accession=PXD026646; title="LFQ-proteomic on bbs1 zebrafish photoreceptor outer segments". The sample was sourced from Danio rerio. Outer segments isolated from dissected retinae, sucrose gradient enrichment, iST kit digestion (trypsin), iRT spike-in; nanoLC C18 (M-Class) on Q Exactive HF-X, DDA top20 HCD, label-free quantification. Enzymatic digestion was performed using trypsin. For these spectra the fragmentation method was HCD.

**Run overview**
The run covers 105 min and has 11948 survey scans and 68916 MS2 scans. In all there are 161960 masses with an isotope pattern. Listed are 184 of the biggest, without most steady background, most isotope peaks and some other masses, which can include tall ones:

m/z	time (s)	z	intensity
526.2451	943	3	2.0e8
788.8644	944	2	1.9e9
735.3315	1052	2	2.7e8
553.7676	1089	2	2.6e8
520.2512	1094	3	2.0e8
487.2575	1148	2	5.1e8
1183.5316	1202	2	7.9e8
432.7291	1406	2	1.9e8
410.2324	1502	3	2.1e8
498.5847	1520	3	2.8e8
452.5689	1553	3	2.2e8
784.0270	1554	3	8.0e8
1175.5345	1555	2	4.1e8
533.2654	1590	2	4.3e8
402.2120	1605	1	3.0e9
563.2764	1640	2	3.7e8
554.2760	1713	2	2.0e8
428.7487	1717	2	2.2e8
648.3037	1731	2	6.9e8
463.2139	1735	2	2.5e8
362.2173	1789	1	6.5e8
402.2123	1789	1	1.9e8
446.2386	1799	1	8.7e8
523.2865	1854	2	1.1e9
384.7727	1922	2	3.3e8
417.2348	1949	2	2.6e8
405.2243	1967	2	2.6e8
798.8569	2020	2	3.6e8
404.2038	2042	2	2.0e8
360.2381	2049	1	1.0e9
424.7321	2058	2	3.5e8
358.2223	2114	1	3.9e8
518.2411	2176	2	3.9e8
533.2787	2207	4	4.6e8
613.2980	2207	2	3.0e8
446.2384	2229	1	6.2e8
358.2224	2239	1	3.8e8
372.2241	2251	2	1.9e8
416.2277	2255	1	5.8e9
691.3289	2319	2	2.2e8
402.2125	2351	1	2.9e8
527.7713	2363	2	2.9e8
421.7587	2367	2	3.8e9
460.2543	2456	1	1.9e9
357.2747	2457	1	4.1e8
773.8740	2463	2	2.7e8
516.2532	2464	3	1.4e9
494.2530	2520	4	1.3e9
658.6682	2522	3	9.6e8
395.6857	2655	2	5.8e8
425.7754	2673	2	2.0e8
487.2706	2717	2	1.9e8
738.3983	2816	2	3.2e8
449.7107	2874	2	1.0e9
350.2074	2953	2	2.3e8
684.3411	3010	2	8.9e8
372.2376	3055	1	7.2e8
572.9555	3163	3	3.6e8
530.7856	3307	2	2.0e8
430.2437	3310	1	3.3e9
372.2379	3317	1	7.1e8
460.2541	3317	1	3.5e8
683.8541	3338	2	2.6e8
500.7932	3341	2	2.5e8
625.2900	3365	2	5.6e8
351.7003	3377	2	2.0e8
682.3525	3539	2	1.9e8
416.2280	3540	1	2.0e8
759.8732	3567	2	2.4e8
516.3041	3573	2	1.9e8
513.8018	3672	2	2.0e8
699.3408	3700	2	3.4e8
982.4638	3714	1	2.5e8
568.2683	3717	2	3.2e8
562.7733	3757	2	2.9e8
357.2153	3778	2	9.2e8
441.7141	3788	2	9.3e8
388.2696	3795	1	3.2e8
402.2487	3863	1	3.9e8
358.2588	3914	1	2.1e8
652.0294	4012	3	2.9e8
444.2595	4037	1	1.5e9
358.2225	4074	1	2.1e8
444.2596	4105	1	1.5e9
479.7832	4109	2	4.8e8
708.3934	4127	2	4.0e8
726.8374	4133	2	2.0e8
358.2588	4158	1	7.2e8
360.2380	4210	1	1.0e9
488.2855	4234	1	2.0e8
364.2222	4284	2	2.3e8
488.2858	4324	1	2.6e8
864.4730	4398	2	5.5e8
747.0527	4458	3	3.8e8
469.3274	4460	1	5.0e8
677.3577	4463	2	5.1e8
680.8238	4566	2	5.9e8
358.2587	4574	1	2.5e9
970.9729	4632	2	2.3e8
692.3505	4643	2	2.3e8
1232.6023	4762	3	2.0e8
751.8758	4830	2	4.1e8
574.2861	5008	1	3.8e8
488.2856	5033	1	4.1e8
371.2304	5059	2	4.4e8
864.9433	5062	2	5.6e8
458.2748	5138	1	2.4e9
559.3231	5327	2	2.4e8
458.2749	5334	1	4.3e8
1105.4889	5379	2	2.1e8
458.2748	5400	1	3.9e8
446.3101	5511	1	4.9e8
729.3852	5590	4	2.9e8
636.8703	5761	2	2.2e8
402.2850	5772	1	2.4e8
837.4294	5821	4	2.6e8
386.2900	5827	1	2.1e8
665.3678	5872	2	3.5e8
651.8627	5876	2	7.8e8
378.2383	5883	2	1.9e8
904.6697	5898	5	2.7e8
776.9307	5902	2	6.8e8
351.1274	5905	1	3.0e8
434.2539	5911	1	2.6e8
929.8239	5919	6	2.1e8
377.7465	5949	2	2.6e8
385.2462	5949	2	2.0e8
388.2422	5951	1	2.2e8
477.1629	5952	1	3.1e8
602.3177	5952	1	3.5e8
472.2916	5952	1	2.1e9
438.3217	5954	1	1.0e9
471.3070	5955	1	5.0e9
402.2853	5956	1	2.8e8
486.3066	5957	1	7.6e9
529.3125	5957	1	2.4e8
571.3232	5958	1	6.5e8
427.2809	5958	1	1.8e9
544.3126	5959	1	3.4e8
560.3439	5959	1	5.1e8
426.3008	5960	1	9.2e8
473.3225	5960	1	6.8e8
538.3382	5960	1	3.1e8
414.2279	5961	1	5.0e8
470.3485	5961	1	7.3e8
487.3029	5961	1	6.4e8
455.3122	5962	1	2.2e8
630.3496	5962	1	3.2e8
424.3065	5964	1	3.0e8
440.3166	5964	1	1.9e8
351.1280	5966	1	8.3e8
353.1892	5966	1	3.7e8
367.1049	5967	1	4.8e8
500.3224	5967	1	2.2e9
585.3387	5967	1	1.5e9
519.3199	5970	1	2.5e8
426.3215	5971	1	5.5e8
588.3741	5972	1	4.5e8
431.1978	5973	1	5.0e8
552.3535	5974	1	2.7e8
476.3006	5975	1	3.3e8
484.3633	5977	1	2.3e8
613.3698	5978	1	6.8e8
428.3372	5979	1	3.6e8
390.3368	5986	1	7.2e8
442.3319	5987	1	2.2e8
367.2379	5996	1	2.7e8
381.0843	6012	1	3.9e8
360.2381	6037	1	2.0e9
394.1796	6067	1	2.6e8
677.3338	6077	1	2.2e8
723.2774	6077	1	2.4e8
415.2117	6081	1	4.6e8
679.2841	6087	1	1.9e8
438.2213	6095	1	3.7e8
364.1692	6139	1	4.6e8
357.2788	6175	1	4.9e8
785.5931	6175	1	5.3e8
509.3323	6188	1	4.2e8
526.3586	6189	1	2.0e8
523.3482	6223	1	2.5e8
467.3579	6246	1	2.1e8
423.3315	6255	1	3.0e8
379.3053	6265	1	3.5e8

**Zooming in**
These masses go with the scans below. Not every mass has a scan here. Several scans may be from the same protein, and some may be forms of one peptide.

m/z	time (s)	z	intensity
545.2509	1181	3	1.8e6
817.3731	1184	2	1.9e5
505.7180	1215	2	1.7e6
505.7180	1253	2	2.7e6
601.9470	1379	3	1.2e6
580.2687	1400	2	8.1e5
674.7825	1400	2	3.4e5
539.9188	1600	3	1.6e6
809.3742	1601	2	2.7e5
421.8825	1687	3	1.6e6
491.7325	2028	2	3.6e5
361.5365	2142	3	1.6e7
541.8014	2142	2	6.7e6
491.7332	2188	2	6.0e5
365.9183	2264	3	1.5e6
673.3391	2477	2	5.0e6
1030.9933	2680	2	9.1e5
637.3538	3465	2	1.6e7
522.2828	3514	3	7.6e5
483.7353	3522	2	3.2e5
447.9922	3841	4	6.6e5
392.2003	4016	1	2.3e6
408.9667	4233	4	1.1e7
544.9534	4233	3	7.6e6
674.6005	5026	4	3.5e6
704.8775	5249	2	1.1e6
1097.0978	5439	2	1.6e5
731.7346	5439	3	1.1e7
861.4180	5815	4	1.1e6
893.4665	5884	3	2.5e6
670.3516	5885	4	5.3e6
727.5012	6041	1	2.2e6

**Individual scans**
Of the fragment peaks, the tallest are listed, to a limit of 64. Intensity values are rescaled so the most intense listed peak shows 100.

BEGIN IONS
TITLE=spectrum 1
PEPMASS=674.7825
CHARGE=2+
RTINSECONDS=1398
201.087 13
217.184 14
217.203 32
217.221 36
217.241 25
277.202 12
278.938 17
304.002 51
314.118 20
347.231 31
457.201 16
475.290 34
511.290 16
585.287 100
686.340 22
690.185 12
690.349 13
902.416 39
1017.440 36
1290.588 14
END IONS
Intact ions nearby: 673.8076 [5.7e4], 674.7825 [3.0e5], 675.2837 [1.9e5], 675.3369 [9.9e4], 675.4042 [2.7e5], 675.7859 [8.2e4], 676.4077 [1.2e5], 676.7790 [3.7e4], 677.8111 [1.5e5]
Peptide: EAMDSETPPDEK
Probability: 90%
Other contenders: none found
Source protein: MICOS complex subunit MIC60 (immt, Q6PFS4)
Matched peaks: 585.287 [y5], 902.416 [y8], 1017.440 [y9], 686.340 [y6], 314.118 [b3-H2O], 201.087 [b2]

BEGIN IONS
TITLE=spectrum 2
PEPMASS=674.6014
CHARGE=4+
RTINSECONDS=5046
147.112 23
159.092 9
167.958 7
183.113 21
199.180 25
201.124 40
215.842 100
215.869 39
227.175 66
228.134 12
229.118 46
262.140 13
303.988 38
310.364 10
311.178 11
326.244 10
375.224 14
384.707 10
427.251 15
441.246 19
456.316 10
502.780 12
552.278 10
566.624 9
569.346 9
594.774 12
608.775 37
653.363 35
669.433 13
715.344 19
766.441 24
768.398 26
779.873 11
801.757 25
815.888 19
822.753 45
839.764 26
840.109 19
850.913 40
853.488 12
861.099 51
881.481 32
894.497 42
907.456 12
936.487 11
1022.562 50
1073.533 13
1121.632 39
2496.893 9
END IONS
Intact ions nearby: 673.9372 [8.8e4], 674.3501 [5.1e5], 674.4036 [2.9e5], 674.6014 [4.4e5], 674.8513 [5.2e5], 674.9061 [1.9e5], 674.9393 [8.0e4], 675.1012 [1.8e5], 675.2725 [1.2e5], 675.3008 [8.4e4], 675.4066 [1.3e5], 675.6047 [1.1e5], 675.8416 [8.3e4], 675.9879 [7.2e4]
Peptide: IDSARPQILAAEENLHSM(+15.99)IVDLDK at M+1
Probability: 99%
Other contenders: none found
Source protein: MICOS complex subunit MIC60 (immt, Q6PFS4)
Matched peaks: 861.099 [y23^3], 229.118 [b2], 822.753 [y22^3], 201.124 [a2], 850.913 [y15^2], 881.481 [b8], 768.398 [b7], 147.112 [y1], 715.344 [y12^2], 441.246 [b8^2], 375.224 [y3], 1073.533 [y9], 262.140 [y2], 853.488 [a8], 907.456 [y16^2], 779.873 [y13^2], 384.707 [b7^2]

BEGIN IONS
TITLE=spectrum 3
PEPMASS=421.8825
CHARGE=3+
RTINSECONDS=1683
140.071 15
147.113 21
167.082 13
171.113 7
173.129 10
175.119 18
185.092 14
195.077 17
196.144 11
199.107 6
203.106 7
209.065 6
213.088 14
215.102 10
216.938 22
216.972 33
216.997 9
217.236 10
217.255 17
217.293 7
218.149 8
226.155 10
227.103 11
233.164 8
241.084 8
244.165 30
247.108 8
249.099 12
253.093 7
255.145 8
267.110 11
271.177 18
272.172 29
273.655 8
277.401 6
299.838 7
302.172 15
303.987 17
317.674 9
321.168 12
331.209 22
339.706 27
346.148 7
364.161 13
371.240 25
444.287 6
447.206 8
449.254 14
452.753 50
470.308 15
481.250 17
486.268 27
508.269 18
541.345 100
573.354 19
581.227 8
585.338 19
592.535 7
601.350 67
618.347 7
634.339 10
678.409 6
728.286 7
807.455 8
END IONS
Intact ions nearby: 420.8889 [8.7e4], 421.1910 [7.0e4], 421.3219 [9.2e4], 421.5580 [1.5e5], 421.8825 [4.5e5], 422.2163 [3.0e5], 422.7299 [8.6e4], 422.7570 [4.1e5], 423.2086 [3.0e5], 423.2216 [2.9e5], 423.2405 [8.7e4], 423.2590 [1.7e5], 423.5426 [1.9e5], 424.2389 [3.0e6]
Peptide: ETEPEHPLGVR
Probability: 99%
Other contenders: none found
Source protein: Crb2 (crb2a, Q1A5L2)
Matched peaks: 541.345 [y5], 452.753 [y8^2], 339.706 [y6^2], 331.209 [y3], 508.269 [y9-H2O^2], 271.177 [y5^2], 175.119 [y1], 302.172 [y8^3], 213.088 [b2-H2O], 364.161 [internal PEH], 807.455 [y7], 203.106 [a2], 678.409 [y6], 444.287 [y4]

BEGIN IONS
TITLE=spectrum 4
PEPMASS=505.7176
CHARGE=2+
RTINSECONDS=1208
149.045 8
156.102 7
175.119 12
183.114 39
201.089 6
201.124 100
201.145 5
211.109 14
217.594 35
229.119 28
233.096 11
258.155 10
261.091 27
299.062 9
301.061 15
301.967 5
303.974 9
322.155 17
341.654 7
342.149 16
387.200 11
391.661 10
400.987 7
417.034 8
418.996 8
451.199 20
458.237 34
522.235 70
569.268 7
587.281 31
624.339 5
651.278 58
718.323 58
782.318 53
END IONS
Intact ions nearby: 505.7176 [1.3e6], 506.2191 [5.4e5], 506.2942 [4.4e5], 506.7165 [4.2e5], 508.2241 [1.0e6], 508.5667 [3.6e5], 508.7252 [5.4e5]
Peptide: EVMEAEM(+15.99)R
Probability: 99%
Other contenders: none found
Source protein: MICOS complex subunit MIC60 (immt, Q6PFS4)
Matched peaks: 201.124 [a2], 522.235 [y4], 651.278 [y5], 718.323 [y6-CH4SO], 782.318 [y6], 458.237 [y4-CH4SO], 587.281 [y5-CH4SO], 229.119 [b2], 261.091 [internal ME], 451.199 [y3], 322.155 [y2], 342.149 [b3-H2O], 211.109 [b2-H2O], 175.119 [y1], 387.200 [y3-CH4SO], 233.096 [internal ME-CO], 391.661 [y6^2], 258.155 [y2-CH4SO], 201.089 [internal EA]

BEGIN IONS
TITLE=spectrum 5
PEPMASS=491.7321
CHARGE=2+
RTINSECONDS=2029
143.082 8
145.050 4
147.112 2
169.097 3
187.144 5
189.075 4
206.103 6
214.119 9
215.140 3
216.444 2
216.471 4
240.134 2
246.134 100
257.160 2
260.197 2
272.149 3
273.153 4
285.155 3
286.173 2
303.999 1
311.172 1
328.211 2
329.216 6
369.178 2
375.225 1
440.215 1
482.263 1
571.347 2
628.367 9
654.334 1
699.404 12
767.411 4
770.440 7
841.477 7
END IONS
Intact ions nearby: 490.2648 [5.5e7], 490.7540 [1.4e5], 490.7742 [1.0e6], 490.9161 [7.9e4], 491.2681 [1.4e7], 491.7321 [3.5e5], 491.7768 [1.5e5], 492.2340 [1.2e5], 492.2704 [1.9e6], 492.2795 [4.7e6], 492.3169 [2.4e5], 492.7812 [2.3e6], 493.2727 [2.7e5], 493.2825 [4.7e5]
Peptide: LEM(+15.99)DSMLK
Probability: 60%
Other contenders: LEMDSM(+15.99)LK 30%
Source protein: Crb2 (crb2a, Q1A5L2)
Matched peaks (first sequence): 215.140 [a2], 260.197 [y2], 147.112 [y1]

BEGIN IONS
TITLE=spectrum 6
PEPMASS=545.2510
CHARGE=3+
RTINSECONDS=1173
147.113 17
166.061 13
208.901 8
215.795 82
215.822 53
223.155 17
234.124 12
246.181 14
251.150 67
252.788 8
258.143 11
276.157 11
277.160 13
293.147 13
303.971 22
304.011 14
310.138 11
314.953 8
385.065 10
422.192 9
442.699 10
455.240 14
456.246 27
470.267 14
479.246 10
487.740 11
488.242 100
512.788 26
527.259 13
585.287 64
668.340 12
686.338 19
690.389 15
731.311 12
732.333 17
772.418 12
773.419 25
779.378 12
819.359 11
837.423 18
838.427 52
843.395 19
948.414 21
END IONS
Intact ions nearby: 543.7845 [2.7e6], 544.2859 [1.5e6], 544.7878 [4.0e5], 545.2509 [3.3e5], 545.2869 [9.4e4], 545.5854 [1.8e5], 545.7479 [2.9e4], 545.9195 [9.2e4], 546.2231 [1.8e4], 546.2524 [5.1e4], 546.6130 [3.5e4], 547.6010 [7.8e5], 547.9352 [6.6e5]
Peptide: LREAM(+15.99)DSETPPDEK
Probability: 99%
Other contenders: none found
Source protein: MICOS complex subunit MIC60 (immt, Q6PFS4)
Matched peaks: 488.242 [y4], 585.287 [y5], 948.414 [b8], 686.338 [y6], 732.333 [b6], 147.113 [y1], 470.267 [b4], 293.147 [y5^2], 668.340 [b6-CH4SO], 276.157 [y2], 819.359 [b7], 310.138 [internal PPD], 258.143 [y2-H2O], 442.699 [y8-H2O^2]

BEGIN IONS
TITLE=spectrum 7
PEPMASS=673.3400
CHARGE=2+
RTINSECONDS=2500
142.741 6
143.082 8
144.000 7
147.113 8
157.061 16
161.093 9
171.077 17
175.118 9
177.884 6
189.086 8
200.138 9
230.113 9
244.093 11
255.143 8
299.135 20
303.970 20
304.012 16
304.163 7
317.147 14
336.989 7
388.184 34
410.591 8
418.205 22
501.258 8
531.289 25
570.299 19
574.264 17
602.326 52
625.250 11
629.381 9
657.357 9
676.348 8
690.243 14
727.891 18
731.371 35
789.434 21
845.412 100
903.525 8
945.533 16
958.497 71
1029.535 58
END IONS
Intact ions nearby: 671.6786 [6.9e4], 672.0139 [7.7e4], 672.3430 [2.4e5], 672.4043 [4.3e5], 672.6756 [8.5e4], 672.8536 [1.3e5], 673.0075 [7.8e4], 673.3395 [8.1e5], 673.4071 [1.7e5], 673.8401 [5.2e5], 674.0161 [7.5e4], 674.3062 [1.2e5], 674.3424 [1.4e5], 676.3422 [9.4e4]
Peptide: STQALNEALNER
Probability: 99%
Other contenders: none found
Source protein: MICOS complex subunit MIC60 (immt, Q6PFS4)
Matched peaks: 845.412 [y7], 958.497 [y8], 1029.535 [y9], 602.326 [y5], 731.371 [y6], 388.184 [b4], 531.289 [y4], 418.205 [y3], 299.135 [b3-H2O], 570.299 [y10-H2O^2], 171.077 [b2-H2O], 317.147 [b3], 244.093 [internal NE], 161.093 [a2], 230.113 [internal TQ], 175.118 [y1], 189.086 [b2], 304.163 [y2]

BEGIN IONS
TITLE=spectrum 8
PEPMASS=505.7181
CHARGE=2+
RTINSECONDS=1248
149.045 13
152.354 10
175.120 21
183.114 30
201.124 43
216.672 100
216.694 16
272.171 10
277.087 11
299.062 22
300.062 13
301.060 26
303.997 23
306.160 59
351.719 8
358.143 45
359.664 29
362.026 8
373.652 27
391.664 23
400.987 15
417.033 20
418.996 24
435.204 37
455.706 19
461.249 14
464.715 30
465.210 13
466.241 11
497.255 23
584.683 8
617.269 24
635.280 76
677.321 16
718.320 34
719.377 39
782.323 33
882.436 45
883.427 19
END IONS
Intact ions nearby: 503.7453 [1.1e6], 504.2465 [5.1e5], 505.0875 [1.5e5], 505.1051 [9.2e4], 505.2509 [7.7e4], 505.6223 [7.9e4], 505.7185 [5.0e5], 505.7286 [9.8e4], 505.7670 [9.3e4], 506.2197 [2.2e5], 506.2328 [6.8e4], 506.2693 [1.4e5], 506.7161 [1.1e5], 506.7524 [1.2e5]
The same precursor as scan 4. A modification may sit on another residue here, which would move the fragments between the two sites. Recurring here: scan 4's y1, y6 and y6^2.
Peptide: EVM(+15.99)EAEMR
Probability: 99%
Other contenders: none found
Source protein: MICOS complex subunit MIC60 (immt, Q6PFS4)
Matched peaks: 635.280 [y5], 306.160 [y2], 358.143 [b3-H2O], 201.124 [a2], 435.204 [y3], 718.320 [y6-CH4SO], 782.323 [y6], 359.664 [y6-CH4SO^2], 617.269 [y5-H2O], 391.664 [y6^2], 175.120 [y1]

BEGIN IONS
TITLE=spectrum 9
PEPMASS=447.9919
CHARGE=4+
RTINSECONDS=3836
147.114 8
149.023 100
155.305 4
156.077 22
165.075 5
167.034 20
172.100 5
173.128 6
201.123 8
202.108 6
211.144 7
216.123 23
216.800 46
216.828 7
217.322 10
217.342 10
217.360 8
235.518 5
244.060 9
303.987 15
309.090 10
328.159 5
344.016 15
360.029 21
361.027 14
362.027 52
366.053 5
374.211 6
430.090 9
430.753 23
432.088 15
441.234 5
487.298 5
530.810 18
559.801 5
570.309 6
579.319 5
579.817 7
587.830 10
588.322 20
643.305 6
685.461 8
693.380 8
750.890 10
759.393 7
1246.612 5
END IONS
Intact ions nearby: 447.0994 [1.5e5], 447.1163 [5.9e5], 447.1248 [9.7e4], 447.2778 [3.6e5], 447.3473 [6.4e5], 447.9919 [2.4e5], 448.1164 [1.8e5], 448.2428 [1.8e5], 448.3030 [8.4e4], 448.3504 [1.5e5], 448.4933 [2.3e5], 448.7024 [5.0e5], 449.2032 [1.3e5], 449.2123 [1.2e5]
Peptide: LSADDLNSLIAHAHRR
Probability: 90%
Other contenders: none found
Source protein: MICOS complex subunit MIC60 (immt, Q6PFS4)
Matched peaks: 430.753 [y7^2], 530.810 [y9^2], 587.830 [y10^2], 750.890 [y13-NH3^2], 693.380 [y12-NH3^2], 201.123 [b2], 759.393 [y13^2], 579.817 [y10-NH3^2+i], 374.211 [y6^2], 173.128 [a2], 579.319 [y10-NH3^2], 487.298 [y8^2]

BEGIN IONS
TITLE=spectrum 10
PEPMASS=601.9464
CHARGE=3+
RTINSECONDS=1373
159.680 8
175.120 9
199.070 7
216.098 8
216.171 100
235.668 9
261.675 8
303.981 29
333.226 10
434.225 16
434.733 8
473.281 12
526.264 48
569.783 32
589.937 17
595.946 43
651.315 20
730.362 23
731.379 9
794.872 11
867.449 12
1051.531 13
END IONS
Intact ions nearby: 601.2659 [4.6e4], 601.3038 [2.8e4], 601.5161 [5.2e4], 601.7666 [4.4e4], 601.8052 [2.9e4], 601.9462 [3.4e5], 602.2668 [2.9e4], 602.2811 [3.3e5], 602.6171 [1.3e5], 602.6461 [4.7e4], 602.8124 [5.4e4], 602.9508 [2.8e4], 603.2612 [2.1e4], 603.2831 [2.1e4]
Peptide: QSEGTYSPSHQEVAGAR
Probability: 99%
Other contenders: none found
Source protein: Crb2 (crb2a, Q1A5L2)
Matched peaks: 526.264 [y10^2], 595.946 [precursor-H2O^3], 569.783 [y11^2], 730.362 [y14^2], 651.315 [y12^2], 434.225 [y8^2], 1051.531 [y10], 867.449 [y8], 473.281 [y5], 794.872 [y15^2], 175.120 [y1], 216.098 [b2], 199.070 [b2-NH3]

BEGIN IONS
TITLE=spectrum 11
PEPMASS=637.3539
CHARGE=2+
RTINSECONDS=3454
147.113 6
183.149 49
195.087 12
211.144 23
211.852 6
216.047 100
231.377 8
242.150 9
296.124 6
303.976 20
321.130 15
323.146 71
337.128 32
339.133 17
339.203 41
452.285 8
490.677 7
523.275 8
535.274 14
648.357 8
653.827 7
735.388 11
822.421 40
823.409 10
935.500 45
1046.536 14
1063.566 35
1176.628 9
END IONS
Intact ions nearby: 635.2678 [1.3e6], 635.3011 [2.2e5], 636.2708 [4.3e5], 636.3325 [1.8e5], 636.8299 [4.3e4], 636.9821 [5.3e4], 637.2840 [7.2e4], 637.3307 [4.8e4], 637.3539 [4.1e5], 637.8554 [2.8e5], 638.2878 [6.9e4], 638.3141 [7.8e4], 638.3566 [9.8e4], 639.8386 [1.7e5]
Peptide: PLQISSLSEATK
Probability: 99%
Other contenders: none found
Source protein: MICOS complex subunit MIC60 (immt, Q6PFS4)
Matched peaks: 183.149 [a2], 935.500 [y9], 339.203 [b3], 822.421 [y8], 1063.566 [y10], 211.144 [b2], 535.274 [y5], 1046.536 [y10-NH3], 735.388 [y7], 242.150 [internal LQ], 452.285 [b4], 523.275 [y10-H2O^2], 648.357 [y6], 147.113 [y1]

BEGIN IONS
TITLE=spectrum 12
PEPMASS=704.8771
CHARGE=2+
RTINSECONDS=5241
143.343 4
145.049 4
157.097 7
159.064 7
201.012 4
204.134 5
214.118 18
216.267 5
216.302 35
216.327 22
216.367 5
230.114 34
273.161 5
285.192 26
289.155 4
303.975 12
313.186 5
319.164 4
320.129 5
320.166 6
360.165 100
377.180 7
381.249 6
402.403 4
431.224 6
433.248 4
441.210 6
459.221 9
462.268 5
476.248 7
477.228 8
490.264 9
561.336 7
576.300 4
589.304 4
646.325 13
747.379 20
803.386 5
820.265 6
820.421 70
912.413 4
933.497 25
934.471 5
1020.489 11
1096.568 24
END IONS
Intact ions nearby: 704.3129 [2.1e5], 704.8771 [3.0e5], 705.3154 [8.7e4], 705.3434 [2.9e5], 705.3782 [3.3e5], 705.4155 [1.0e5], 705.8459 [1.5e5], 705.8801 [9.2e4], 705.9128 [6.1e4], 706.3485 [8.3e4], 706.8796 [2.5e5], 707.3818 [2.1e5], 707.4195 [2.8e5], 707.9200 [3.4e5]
Peptide: VGGVYLPFVDNTK
Probability: 99%
Other contenders: none found
Source protein: Crb2 (crb2a, Q1A5L2)
Matched peaks: 820.421 [y7], 285.192 [a4], 933.497 [y8], 1096.568 [y9], 214.118 [b3], 646.325 [y12-H2O^2], 459.221 [y4-H2O], 477.228 [y4], 476.248 [b5], 377.180 [internal GGVY], 157.097 [b2], 803.386 [y7-NH3], 313.186 [b4], 576.300 [y5]

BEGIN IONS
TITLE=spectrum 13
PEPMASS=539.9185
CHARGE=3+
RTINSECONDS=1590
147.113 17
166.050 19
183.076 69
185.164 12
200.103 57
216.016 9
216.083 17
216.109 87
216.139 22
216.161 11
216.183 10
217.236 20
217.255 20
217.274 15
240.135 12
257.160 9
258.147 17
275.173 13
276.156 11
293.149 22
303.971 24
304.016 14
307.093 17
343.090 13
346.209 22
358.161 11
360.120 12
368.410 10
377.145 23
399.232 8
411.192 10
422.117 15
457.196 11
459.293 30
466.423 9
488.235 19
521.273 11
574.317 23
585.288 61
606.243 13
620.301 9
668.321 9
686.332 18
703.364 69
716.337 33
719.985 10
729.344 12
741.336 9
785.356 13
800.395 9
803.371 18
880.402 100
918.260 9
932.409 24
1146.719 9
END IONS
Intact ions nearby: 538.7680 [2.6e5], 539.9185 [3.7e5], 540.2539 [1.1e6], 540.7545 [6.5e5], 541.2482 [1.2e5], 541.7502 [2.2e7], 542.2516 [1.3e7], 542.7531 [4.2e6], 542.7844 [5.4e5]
Against scan 6, this peptide measures about 16.00 Da lighter. Shared peaks include scan 6's y1, y2, y4, y5, y5^2 and y6. Shifted by that mass: scan 6's b6 to 716.337, b7 to 803.371, b8 to 932.409.
Peptide: LREAMDSETPPDEK
Probability: 99%
Other contenders: none found
Source protein: MICOS complex subunit MIC60 (immt, Q6PFS4)
Matched peaks: 585.288 [y5], 716.337 [b6], 932.409 [b8], 293.149 [y5^2], 488.235 [y4], 803.371 [b7], 686.332 [y6], 258.147 [y2-H2O], 147.113 [y1], 785.356 [b7-H2O], 276.156 [y2], 668.321 [y6-H2O], 399.232 [b3]

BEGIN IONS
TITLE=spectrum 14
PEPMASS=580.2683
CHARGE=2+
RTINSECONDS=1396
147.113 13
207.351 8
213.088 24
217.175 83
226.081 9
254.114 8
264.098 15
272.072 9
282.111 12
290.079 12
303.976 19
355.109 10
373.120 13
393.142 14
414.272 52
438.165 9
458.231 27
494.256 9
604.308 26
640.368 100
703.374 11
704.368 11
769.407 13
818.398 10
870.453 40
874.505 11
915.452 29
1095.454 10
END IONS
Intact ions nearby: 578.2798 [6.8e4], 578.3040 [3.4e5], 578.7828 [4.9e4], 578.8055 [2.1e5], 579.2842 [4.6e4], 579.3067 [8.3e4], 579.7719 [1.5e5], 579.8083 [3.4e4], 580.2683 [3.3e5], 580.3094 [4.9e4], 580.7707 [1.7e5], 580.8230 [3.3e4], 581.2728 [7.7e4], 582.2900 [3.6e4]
Peptide: EC(+57.02)TEPEPAVK
Probability: 99%
Other contenders: none found
Source protein: MICOS complex subunit MIC60 (immt, Q6PFS4)
Matched peaks: 640.368 [y6], 414.272 [y4], 870.453 [y8], 373.120 [b3-H2O], 769.407 [y7], 147.113 [y1], 290.079 [b2], 272.072 [b2-H2O], 494.256 [internal PEPAV]

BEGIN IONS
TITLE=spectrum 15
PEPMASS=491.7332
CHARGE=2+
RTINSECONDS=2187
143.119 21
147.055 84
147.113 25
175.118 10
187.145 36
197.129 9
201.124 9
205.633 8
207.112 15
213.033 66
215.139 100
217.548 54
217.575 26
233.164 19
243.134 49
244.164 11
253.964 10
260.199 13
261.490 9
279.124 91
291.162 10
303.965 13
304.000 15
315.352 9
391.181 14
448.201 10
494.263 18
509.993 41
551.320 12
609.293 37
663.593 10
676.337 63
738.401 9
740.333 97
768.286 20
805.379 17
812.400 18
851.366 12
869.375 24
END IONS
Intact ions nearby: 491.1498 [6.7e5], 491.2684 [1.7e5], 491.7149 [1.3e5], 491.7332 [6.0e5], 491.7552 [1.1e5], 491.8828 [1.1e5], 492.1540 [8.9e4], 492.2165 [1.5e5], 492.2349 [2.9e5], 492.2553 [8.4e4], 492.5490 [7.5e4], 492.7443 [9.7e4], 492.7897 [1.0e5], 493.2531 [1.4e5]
Peptide: LEMDSM(+15.99)LK
Probability: 99%
Other contenders: none found
Source protein: Crb2 (crb2a, Q1A5L2)
Matched peaks: 215.139 [a2], 740.333 [y6], 676.337 [y6-CH4SO], 243.134 [b2], 609.293 [y5], 147.113 [y1], 869.375 [y7], 494.263 [y4], 805.379 [y7-CH4SO], 260.199 [y2], 851.366 [y7-H2O]

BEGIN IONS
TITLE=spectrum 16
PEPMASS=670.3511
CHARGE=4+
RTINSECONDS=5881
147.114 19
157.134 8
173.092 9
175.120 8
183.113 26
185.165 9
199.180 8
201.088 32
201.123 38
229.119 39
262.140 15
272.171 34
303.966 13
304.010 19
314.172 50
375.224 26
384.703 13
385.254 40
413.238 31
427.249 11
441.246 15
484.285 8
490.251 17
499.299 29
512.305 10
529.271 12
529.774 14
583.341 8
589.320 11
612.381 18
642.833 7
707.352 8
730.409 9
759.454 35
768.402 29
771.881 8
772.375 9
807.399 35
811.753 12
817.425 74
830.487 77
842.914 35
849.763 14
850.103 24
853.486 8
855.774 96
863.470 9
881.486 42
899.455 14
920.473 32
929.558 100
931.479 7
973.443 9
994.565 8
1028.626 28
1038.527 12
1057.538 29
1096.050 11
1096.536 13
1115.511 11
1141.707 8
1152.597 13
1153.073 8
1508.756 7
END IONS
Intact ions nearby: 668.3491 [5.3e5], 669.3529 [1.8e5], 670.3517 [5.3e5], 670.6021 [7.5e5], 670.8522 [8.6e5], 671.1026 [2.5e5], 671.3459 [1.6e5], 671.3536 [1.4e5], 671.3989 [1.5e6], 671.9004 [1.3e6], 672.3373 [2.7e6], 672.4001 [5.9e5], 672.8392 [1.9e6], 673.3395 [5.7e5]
Peptide: IDSARPQILAAEENLHSMIVDLDK
Probability: 99%
Other contenders: none found
Source protein: MICOS complex subunit MIC60 (immt, Q6PFS4)
Matched peaks: 855.774 [y23^3], 817.425 [y22^3], 881.486 [b8], 229.119 [b2], 201.123 [a2], 807.399 [y14^2], 842.914 [y15^2], 920.473 [y8], 201.088 [internal AE], 768.402 [b7], 1057.538 [y9], 375.224 [y3], 147.114 [y1], 490.251 [y4], 262.140 [y2], 441.246 [b8^2], 899.455 [y16^2], 529.774 [y9^2+i], 384.703 [b7^2], 1152.597 [b21^2], 529.271 [y9^2], 589.320 [y5], 863.470 [b8-H2O], 173.092 [internal AE-CO], 853.486 [a8], 707.352 [y12^2], 994.565 [b9], 771.881 [y13^2], 642.833 [y11^2], 1508.756 [b14]

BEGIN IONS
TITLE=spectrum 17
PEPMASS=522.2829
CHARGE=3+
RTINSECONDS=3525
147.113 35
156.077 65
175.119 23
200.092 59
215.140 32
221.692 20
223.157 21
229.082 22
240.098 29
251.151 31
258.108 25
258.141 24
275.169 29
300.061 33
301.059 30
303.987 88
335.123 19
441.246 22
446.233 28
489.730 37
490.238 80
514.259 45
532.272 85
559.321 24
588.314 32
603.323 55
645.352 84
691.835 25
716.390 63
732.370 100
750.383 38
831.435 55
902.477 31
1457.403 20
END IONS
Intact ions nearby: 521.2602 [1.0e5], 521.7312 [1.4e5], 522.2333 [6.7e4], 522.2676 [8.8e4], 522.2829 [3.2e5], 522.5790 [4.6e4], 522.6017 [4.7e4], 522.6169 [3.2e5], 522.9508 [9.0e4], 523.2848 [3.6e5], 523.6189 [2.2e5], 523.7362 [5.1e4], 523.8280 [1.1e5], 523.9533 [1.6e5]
Peptide: EQIHIEVALEQQK
Probability: 99%
Other contenders: none found
Source protein: MICOS complex subunit MIC60 (immt, Q6PFS4)
Matched peaks: 732.370 [b6-H2O], 532.272 [y4], 645.352 [y5], 490.238 [b4-H2O], 716.390 [y6], 831.435 [b7-H2O], 603.323 [b5-H2O], 514.259 [y4-H2O], 750.383 [b6], 147.113 [y1], 251.151 [internal IH], 902.477 [b8-H2O], 275.169 [y2], 240.098 [b2-H2O], 258.108 [b2], 258.141 [y2-NH3], 223.157 [internal IH-CO]

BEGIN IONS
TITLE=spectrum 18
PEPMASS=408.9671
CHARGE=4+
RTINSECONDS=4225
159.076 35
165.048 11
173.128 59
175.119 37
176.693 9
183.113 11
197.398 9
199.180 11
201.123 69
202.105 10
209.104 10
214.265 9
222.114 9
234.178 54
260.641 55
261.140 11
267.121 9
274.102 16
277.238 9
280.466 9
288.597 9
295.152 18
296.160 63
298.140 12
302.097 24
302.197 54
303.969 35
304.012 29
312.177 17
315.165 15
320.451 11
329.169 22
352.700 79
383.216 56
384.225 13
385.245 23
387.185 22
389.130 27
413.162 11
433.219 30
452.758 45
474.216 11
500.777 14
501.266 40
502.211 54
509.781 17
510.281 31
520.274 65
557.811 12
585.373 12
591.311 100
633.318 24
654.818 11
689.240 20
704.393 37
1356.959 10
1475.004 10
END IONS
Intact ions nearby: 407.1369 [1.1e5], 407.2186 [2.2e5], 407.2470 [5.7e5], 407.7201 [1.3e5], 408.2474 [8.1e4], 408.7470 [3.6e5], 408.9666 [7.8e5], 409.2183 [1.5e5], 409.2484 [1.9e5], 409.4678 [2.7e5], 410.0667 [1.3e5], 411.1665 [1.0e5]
Relative to scan 9, the neutral mass is about 156.10 Da lighter. Recurring here: scan 9's b2. Moved by the same mass, divided by the ion's charge: that scan's y6^2 to 296.160 (y5^2 here), y7^2 to 352.700 (y6^2 here), y9^2 to 452.758 (y8^2 here), y10^2 to 509.781 (y9^2 here).
Peptide: LSADDLNSLIAHAHR
Probability: 99%
Other contenders: none found
Source protein: MICOS complex subunit MIC60 (immt, Q6PFS4)
Matched peaks: 591.311 [y5], 352.700 [y6^2], 201.123 [b2], 520.274 [y4], 296.160 [y5^2], 173.128 [a2], 383.216 [y3], 260.641 [y4^2], 502.211 [b5], 452.758 [y8^2], 501.266 [y9-NH3^2], 175.119 [y1], 704.393 [y6], 159.076 [internal SA], 389.130 [internal SADD], 302.097 [internal ADD], 385.245 [internal SLIA], 387.185 [b4], 295.152 [y2-NH3], 312.177 [y2], 509.781 [y9^2], 274.102 [internal SAD], 315.165 [internal LNS], 500.777 [y9-H2O^2], 557.811 [y10-NH3^2], 474.216 [a5], 183.113 [b2-H2O], 209.104 [internal AH]

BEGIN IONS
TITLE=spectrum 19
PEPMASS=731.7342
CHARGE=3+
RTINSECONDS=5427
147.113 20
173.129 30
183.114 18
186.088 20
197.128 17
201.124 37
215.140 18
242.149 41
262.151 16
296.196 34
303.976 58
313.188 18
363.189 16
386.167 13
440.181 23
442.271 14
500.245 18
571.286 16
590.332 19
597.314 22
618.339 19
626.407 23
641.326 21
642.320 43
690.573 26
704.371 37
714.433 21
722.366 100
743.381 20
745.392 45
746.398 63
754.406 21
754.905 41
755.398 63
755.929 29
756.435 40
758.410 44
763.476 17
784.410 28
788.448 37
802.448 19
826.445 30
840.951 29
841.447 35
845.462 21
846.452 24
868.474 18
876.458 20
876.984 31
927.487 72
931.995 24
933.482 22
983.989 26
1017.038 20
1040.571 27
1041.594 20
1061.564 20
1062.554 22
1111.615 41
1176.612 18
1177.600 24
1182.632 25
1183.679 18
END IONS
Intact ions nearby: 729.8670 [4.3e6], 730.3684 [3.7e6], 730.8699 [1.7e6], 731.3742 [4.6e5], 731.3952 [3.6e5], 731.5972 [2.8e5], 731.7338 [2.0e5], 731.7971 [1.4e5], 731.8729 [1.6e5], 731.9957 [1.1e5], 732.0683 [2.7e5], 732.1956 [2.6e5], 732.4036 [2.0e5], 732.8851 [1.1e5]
Peptide: VTLQAIGAQEAALTAIAAHTDK
Probability: 99%
Other contenders: none found
Source protein: MICOS complex subunit MIC60 (immt, Q6PFS4)
Matched peaks: 927.487 [y9], 755.398 [y7], 642.320 [y6], 1111.615 [y11], 242.149 [internal AIG], 201.124 [b2], 841.447 [y17^2+i], 296.196 [b3-H2O], 826.445 [y8], 173.129 [a2], 840.951 [y17^2], 784.410 [y16^2], 1040.571 [y10], 931.995 [y19-NH3^2], 876.458 [y18^2], 147.113 [y1], 183.114 [b2-H2O], 313.188 [internal LQA], 500.245 [y4], 571.286 [y5], 363.189 [y3], 442.271 [b4], 386.167 [internal GAQE]

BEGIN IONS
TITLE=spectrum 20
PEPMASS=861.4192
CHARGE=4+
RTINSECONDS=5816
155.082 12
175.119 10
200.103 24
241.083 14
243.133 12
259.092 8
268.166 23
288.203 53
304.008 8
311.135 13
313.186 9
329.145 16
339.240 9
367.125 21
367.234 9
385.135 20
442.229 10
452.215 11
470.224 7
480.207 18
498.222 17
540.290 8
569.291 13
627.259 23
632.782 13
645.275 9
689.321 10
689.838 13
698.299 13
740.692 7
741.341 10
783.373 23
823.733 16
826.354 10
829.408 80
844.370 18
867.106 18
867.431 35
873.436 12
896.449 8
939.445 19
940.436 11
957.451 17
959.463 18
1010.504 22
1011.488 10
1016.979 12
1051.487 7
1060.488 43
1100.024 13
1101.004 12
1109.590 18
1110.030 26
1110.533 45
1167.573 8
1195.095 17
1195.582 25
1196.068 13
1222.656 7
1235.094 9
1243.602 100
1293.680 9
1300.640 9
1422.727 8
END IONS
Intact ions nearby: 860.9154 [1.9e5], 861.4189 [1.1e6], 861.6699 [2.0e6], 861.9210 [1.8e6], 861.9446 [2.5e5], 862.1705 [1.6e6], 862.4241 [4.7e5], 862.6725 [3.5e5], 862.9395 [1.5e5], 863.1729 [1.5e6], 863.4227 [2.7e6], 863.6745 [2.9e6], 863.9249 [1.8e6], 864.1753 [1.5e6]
Peptide: EEGSLEAQLPGLVSDGDWHEAIVNINEHDIR
Probability: 99%
Other contenders: none found
Source protein: Crb2 (crb2a, Q1A5L2)
Matched peaks: 1243.602 [y22^2], 829.408 [y22^3], 288.203 [y2], 1110.533 [y19^2+i], 1060.488 [y18^2], 1110.030 [y19^2], 200.103 [internal AQ], 627.259 [b6-H2O], 268.166 [internal LPG], 783.373 [y6], 1010.504 [y8], 385.135 [b4-H2O], 939.445 [b9-H2O], 844.370 [b8], 959.463 [y16^2], 867.106 [y23^3], 1109.590 [y9], 957.451 [b9], 1195.095 [y21^2], 498.222 [b5-H2O], 329.145 [internal EAQ], 241.083 [b2-H2O], 698.299 [b7-H2O], 569.291 [internal PGLVSD], 311.135 [internal EAQ-H2O], 1101.004 [y19-H2O^2], 155.082 [internal PG], 1016.979 [y17^2], 243.133 [internal LE], 873.436 [y14^2], 940.436 [b9-NH3], 175.119 [y1], 442.229 [internal LEAQ], 826.354 [b8-H2O], 1235.094 [y22-NH3^2], 1293.680 [y11], 645.275 [b6], 313.186 [internal AQL], 367.234 [internal PGLV], 896.449 [y7], 540.290 [y4], 1422.727 [y12], 259.092 [b2], 1222.656 [y10], 1051.487 [y18-H2O^2]

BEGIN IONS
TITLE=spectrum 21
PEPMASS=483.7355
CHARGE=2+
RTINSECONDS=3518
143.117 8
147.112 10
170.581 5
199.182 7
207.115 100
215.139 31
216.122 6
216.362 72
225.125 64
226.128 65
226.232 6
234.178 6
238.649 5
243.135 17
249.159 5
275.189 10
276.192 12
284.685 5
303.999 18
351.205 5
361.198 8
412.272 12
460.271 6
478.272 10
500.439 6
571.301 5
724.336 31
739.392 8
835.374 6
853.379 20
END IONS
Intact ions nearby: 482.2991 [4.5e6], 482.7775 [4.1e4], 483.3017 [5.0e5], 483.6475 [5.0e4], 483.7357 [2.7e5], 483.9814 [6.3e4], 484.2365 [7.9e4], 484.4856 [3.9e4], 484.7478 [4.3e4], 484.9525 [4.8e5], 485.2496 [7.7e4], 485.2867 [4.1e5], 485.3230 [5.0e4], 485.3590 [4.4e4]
Relative to scan 15, this peptide measures about 16.00 Da lighter. Shared peaks include that scan's b2 and y1. Moved by the same mass: that scan's y4 to 478.272, y6 to 724.336, y7 to 853.379.
Peptide: LEMDSMLK
Probability: 95%
Other contenders: none found
Source protein: Crb2 (crb2a, Q1A5L2)
Matched peaks: 225.125 [b2-H2O], 215.139 [a2], 724.336 [y6], 853.379 [y7], 243.135 [b2], 478.272 [y4], 147.112 [y1], 835.374 [y7-H2O]

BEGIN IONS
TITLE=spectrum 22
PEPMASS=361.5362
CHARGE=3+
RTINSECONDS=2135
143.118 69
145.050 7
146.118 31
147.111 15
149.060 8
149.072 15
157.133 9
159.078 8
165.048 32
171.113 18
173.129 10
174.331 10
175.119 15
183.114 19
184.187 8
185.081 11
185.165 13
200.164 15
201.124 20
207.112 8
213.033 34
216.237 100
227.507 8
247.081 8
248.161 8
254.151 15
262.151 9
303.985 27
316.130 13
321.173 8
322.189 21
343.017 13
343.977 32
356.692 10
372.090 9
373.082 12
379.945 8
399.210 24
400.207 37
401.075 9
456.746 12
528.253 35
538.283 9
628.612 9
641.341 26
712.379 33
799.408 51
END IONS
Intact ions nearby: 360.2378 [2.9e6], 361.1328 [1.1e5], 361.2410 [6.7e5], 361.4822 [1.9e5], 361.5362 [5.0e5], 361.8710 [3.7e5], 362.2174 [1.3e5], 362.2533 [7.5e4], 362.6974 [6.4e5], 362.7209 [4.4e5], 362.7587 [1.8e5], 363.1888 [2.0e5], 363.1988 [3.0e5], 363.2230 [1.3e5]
Peptide: AVISALEHSR
Probability: 99%
Other contenders: none found
Source protein: MICOS complex subunit MIC60 (immt, Q6PFS4)
Matched peaks: 143.118 [a2], 799.408 [y7], 400.207 [y7^2], 528.253 [y4], 712.379 [y6], 641.341 [y5], 399.210 [y3], 171.113 [b2], 175.119 [y1], 456.746 [y8^2], 356.692 [y6^2], 262.151 [y2], 321.173 [y5^2]

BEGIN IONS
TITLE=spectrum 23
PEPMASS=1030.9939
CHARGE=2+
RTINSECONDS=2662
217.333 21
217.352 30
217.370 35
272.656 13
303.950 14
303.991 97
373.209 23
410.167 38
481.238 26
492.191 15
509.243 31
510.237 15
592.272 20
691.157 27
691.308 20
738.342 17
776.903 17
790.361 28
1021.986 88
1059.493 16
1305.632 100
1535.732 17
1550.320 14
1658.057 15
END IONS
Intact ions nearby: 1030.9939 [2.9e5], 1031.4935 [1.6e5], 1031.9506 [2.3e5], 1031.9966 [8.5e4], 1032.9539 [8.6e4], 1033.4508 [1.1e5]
Peptide: none found

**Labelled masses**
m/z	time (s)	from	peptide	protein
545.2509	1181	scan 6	LREAM(+15.99)DSETPPDEK	immt
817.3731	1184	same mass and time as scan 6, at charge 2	LREAM(+15.99)DSETPPDEK	immt
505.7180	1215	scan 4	EVMEAEM(+15.99)R	immt
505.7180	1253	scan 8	EVM(+15.99)EAEMR	immt
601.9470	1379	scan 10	QSEGTYSPSHQEVAGAR	crb2a
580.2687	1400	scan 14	EC(+57.02)TEPEPAVK	immt
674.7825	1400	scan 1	EAMDSETPPDEK	immt
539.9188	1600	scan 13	LREAMDSETPPDEK	immt
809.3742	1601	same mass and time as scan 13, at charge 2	LREAMDSETPPDEK	immt
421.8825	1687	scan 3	ETEPEHPLGVR	crb2a
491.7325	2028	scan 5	LEM(+15.99)DSMLK (site uncertain)	crb2a
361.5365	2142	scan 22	AVISALEHSR	immt
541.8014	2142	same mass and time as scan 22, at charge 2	AVISALEHSR	immt
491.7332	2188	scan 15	LEMDSM(+15.99)LK	crb2a
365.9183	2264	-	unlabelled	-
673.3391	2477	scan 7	STQALNEALNER	immt
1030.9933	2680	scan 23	unlabelled	-
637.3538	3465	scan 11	PLQISSLSEATK	immt
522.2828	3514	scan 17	EQIHIEVALEQQK	immt
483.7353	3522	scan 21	LEMDSMLK	crb2a
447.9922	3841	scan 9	LSADDLNSLIAHAHRR	immt
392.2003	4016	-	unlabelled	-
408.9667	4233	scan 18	LSADDLNSLIAHAHR	immt
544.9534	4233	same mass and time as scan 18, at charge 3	LSADDLNSLIAHAHR	immt
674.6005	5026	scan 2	IDSARPQILAAEENLHSM(+15.99)IVDLDK at M+1	immt
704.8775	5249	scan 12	VGGVYLPFVDNTK	crb2a
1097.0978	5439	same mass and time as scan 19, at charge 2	VTLQAIGAQEAALTAIAAHTDK	immt
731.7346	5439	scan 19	VTLQAIGAQEAALTAIAAHTDK	immt
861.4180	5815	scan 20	EEGSLEAQLPGLVSDGDWHEAIVNINEHDIR	crb2a
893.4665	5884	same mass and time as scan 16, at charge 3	IDSARPQILAAEENLHSMIVDLDK	immt
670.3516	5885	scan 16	IDSARPQILAAEENLHSMIVDLDK	immt
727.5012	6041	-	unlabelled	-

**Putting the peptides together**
- Scans 1, 2, 4, 6, 7, 8, 9, 11, 13, 14, 16, 17, 18, 19 and 22: 12 peptides of MICOS complex subunit MIC60 (immt, Q6PFS4). These scans cover residues 108-119, 195-204, 243-290, 323-346, 397-412, 427-439, 449-458 and 474-481 of its 757 residues.
- Scans 3, 5, 10, 12, 15, 20 and 21: 5 peptides of Crb2 (crb2a, Q1A5L2). These scans cover residues 567-577, 616-646, 1168-1180 and 1434-1458 of its 1466 residues.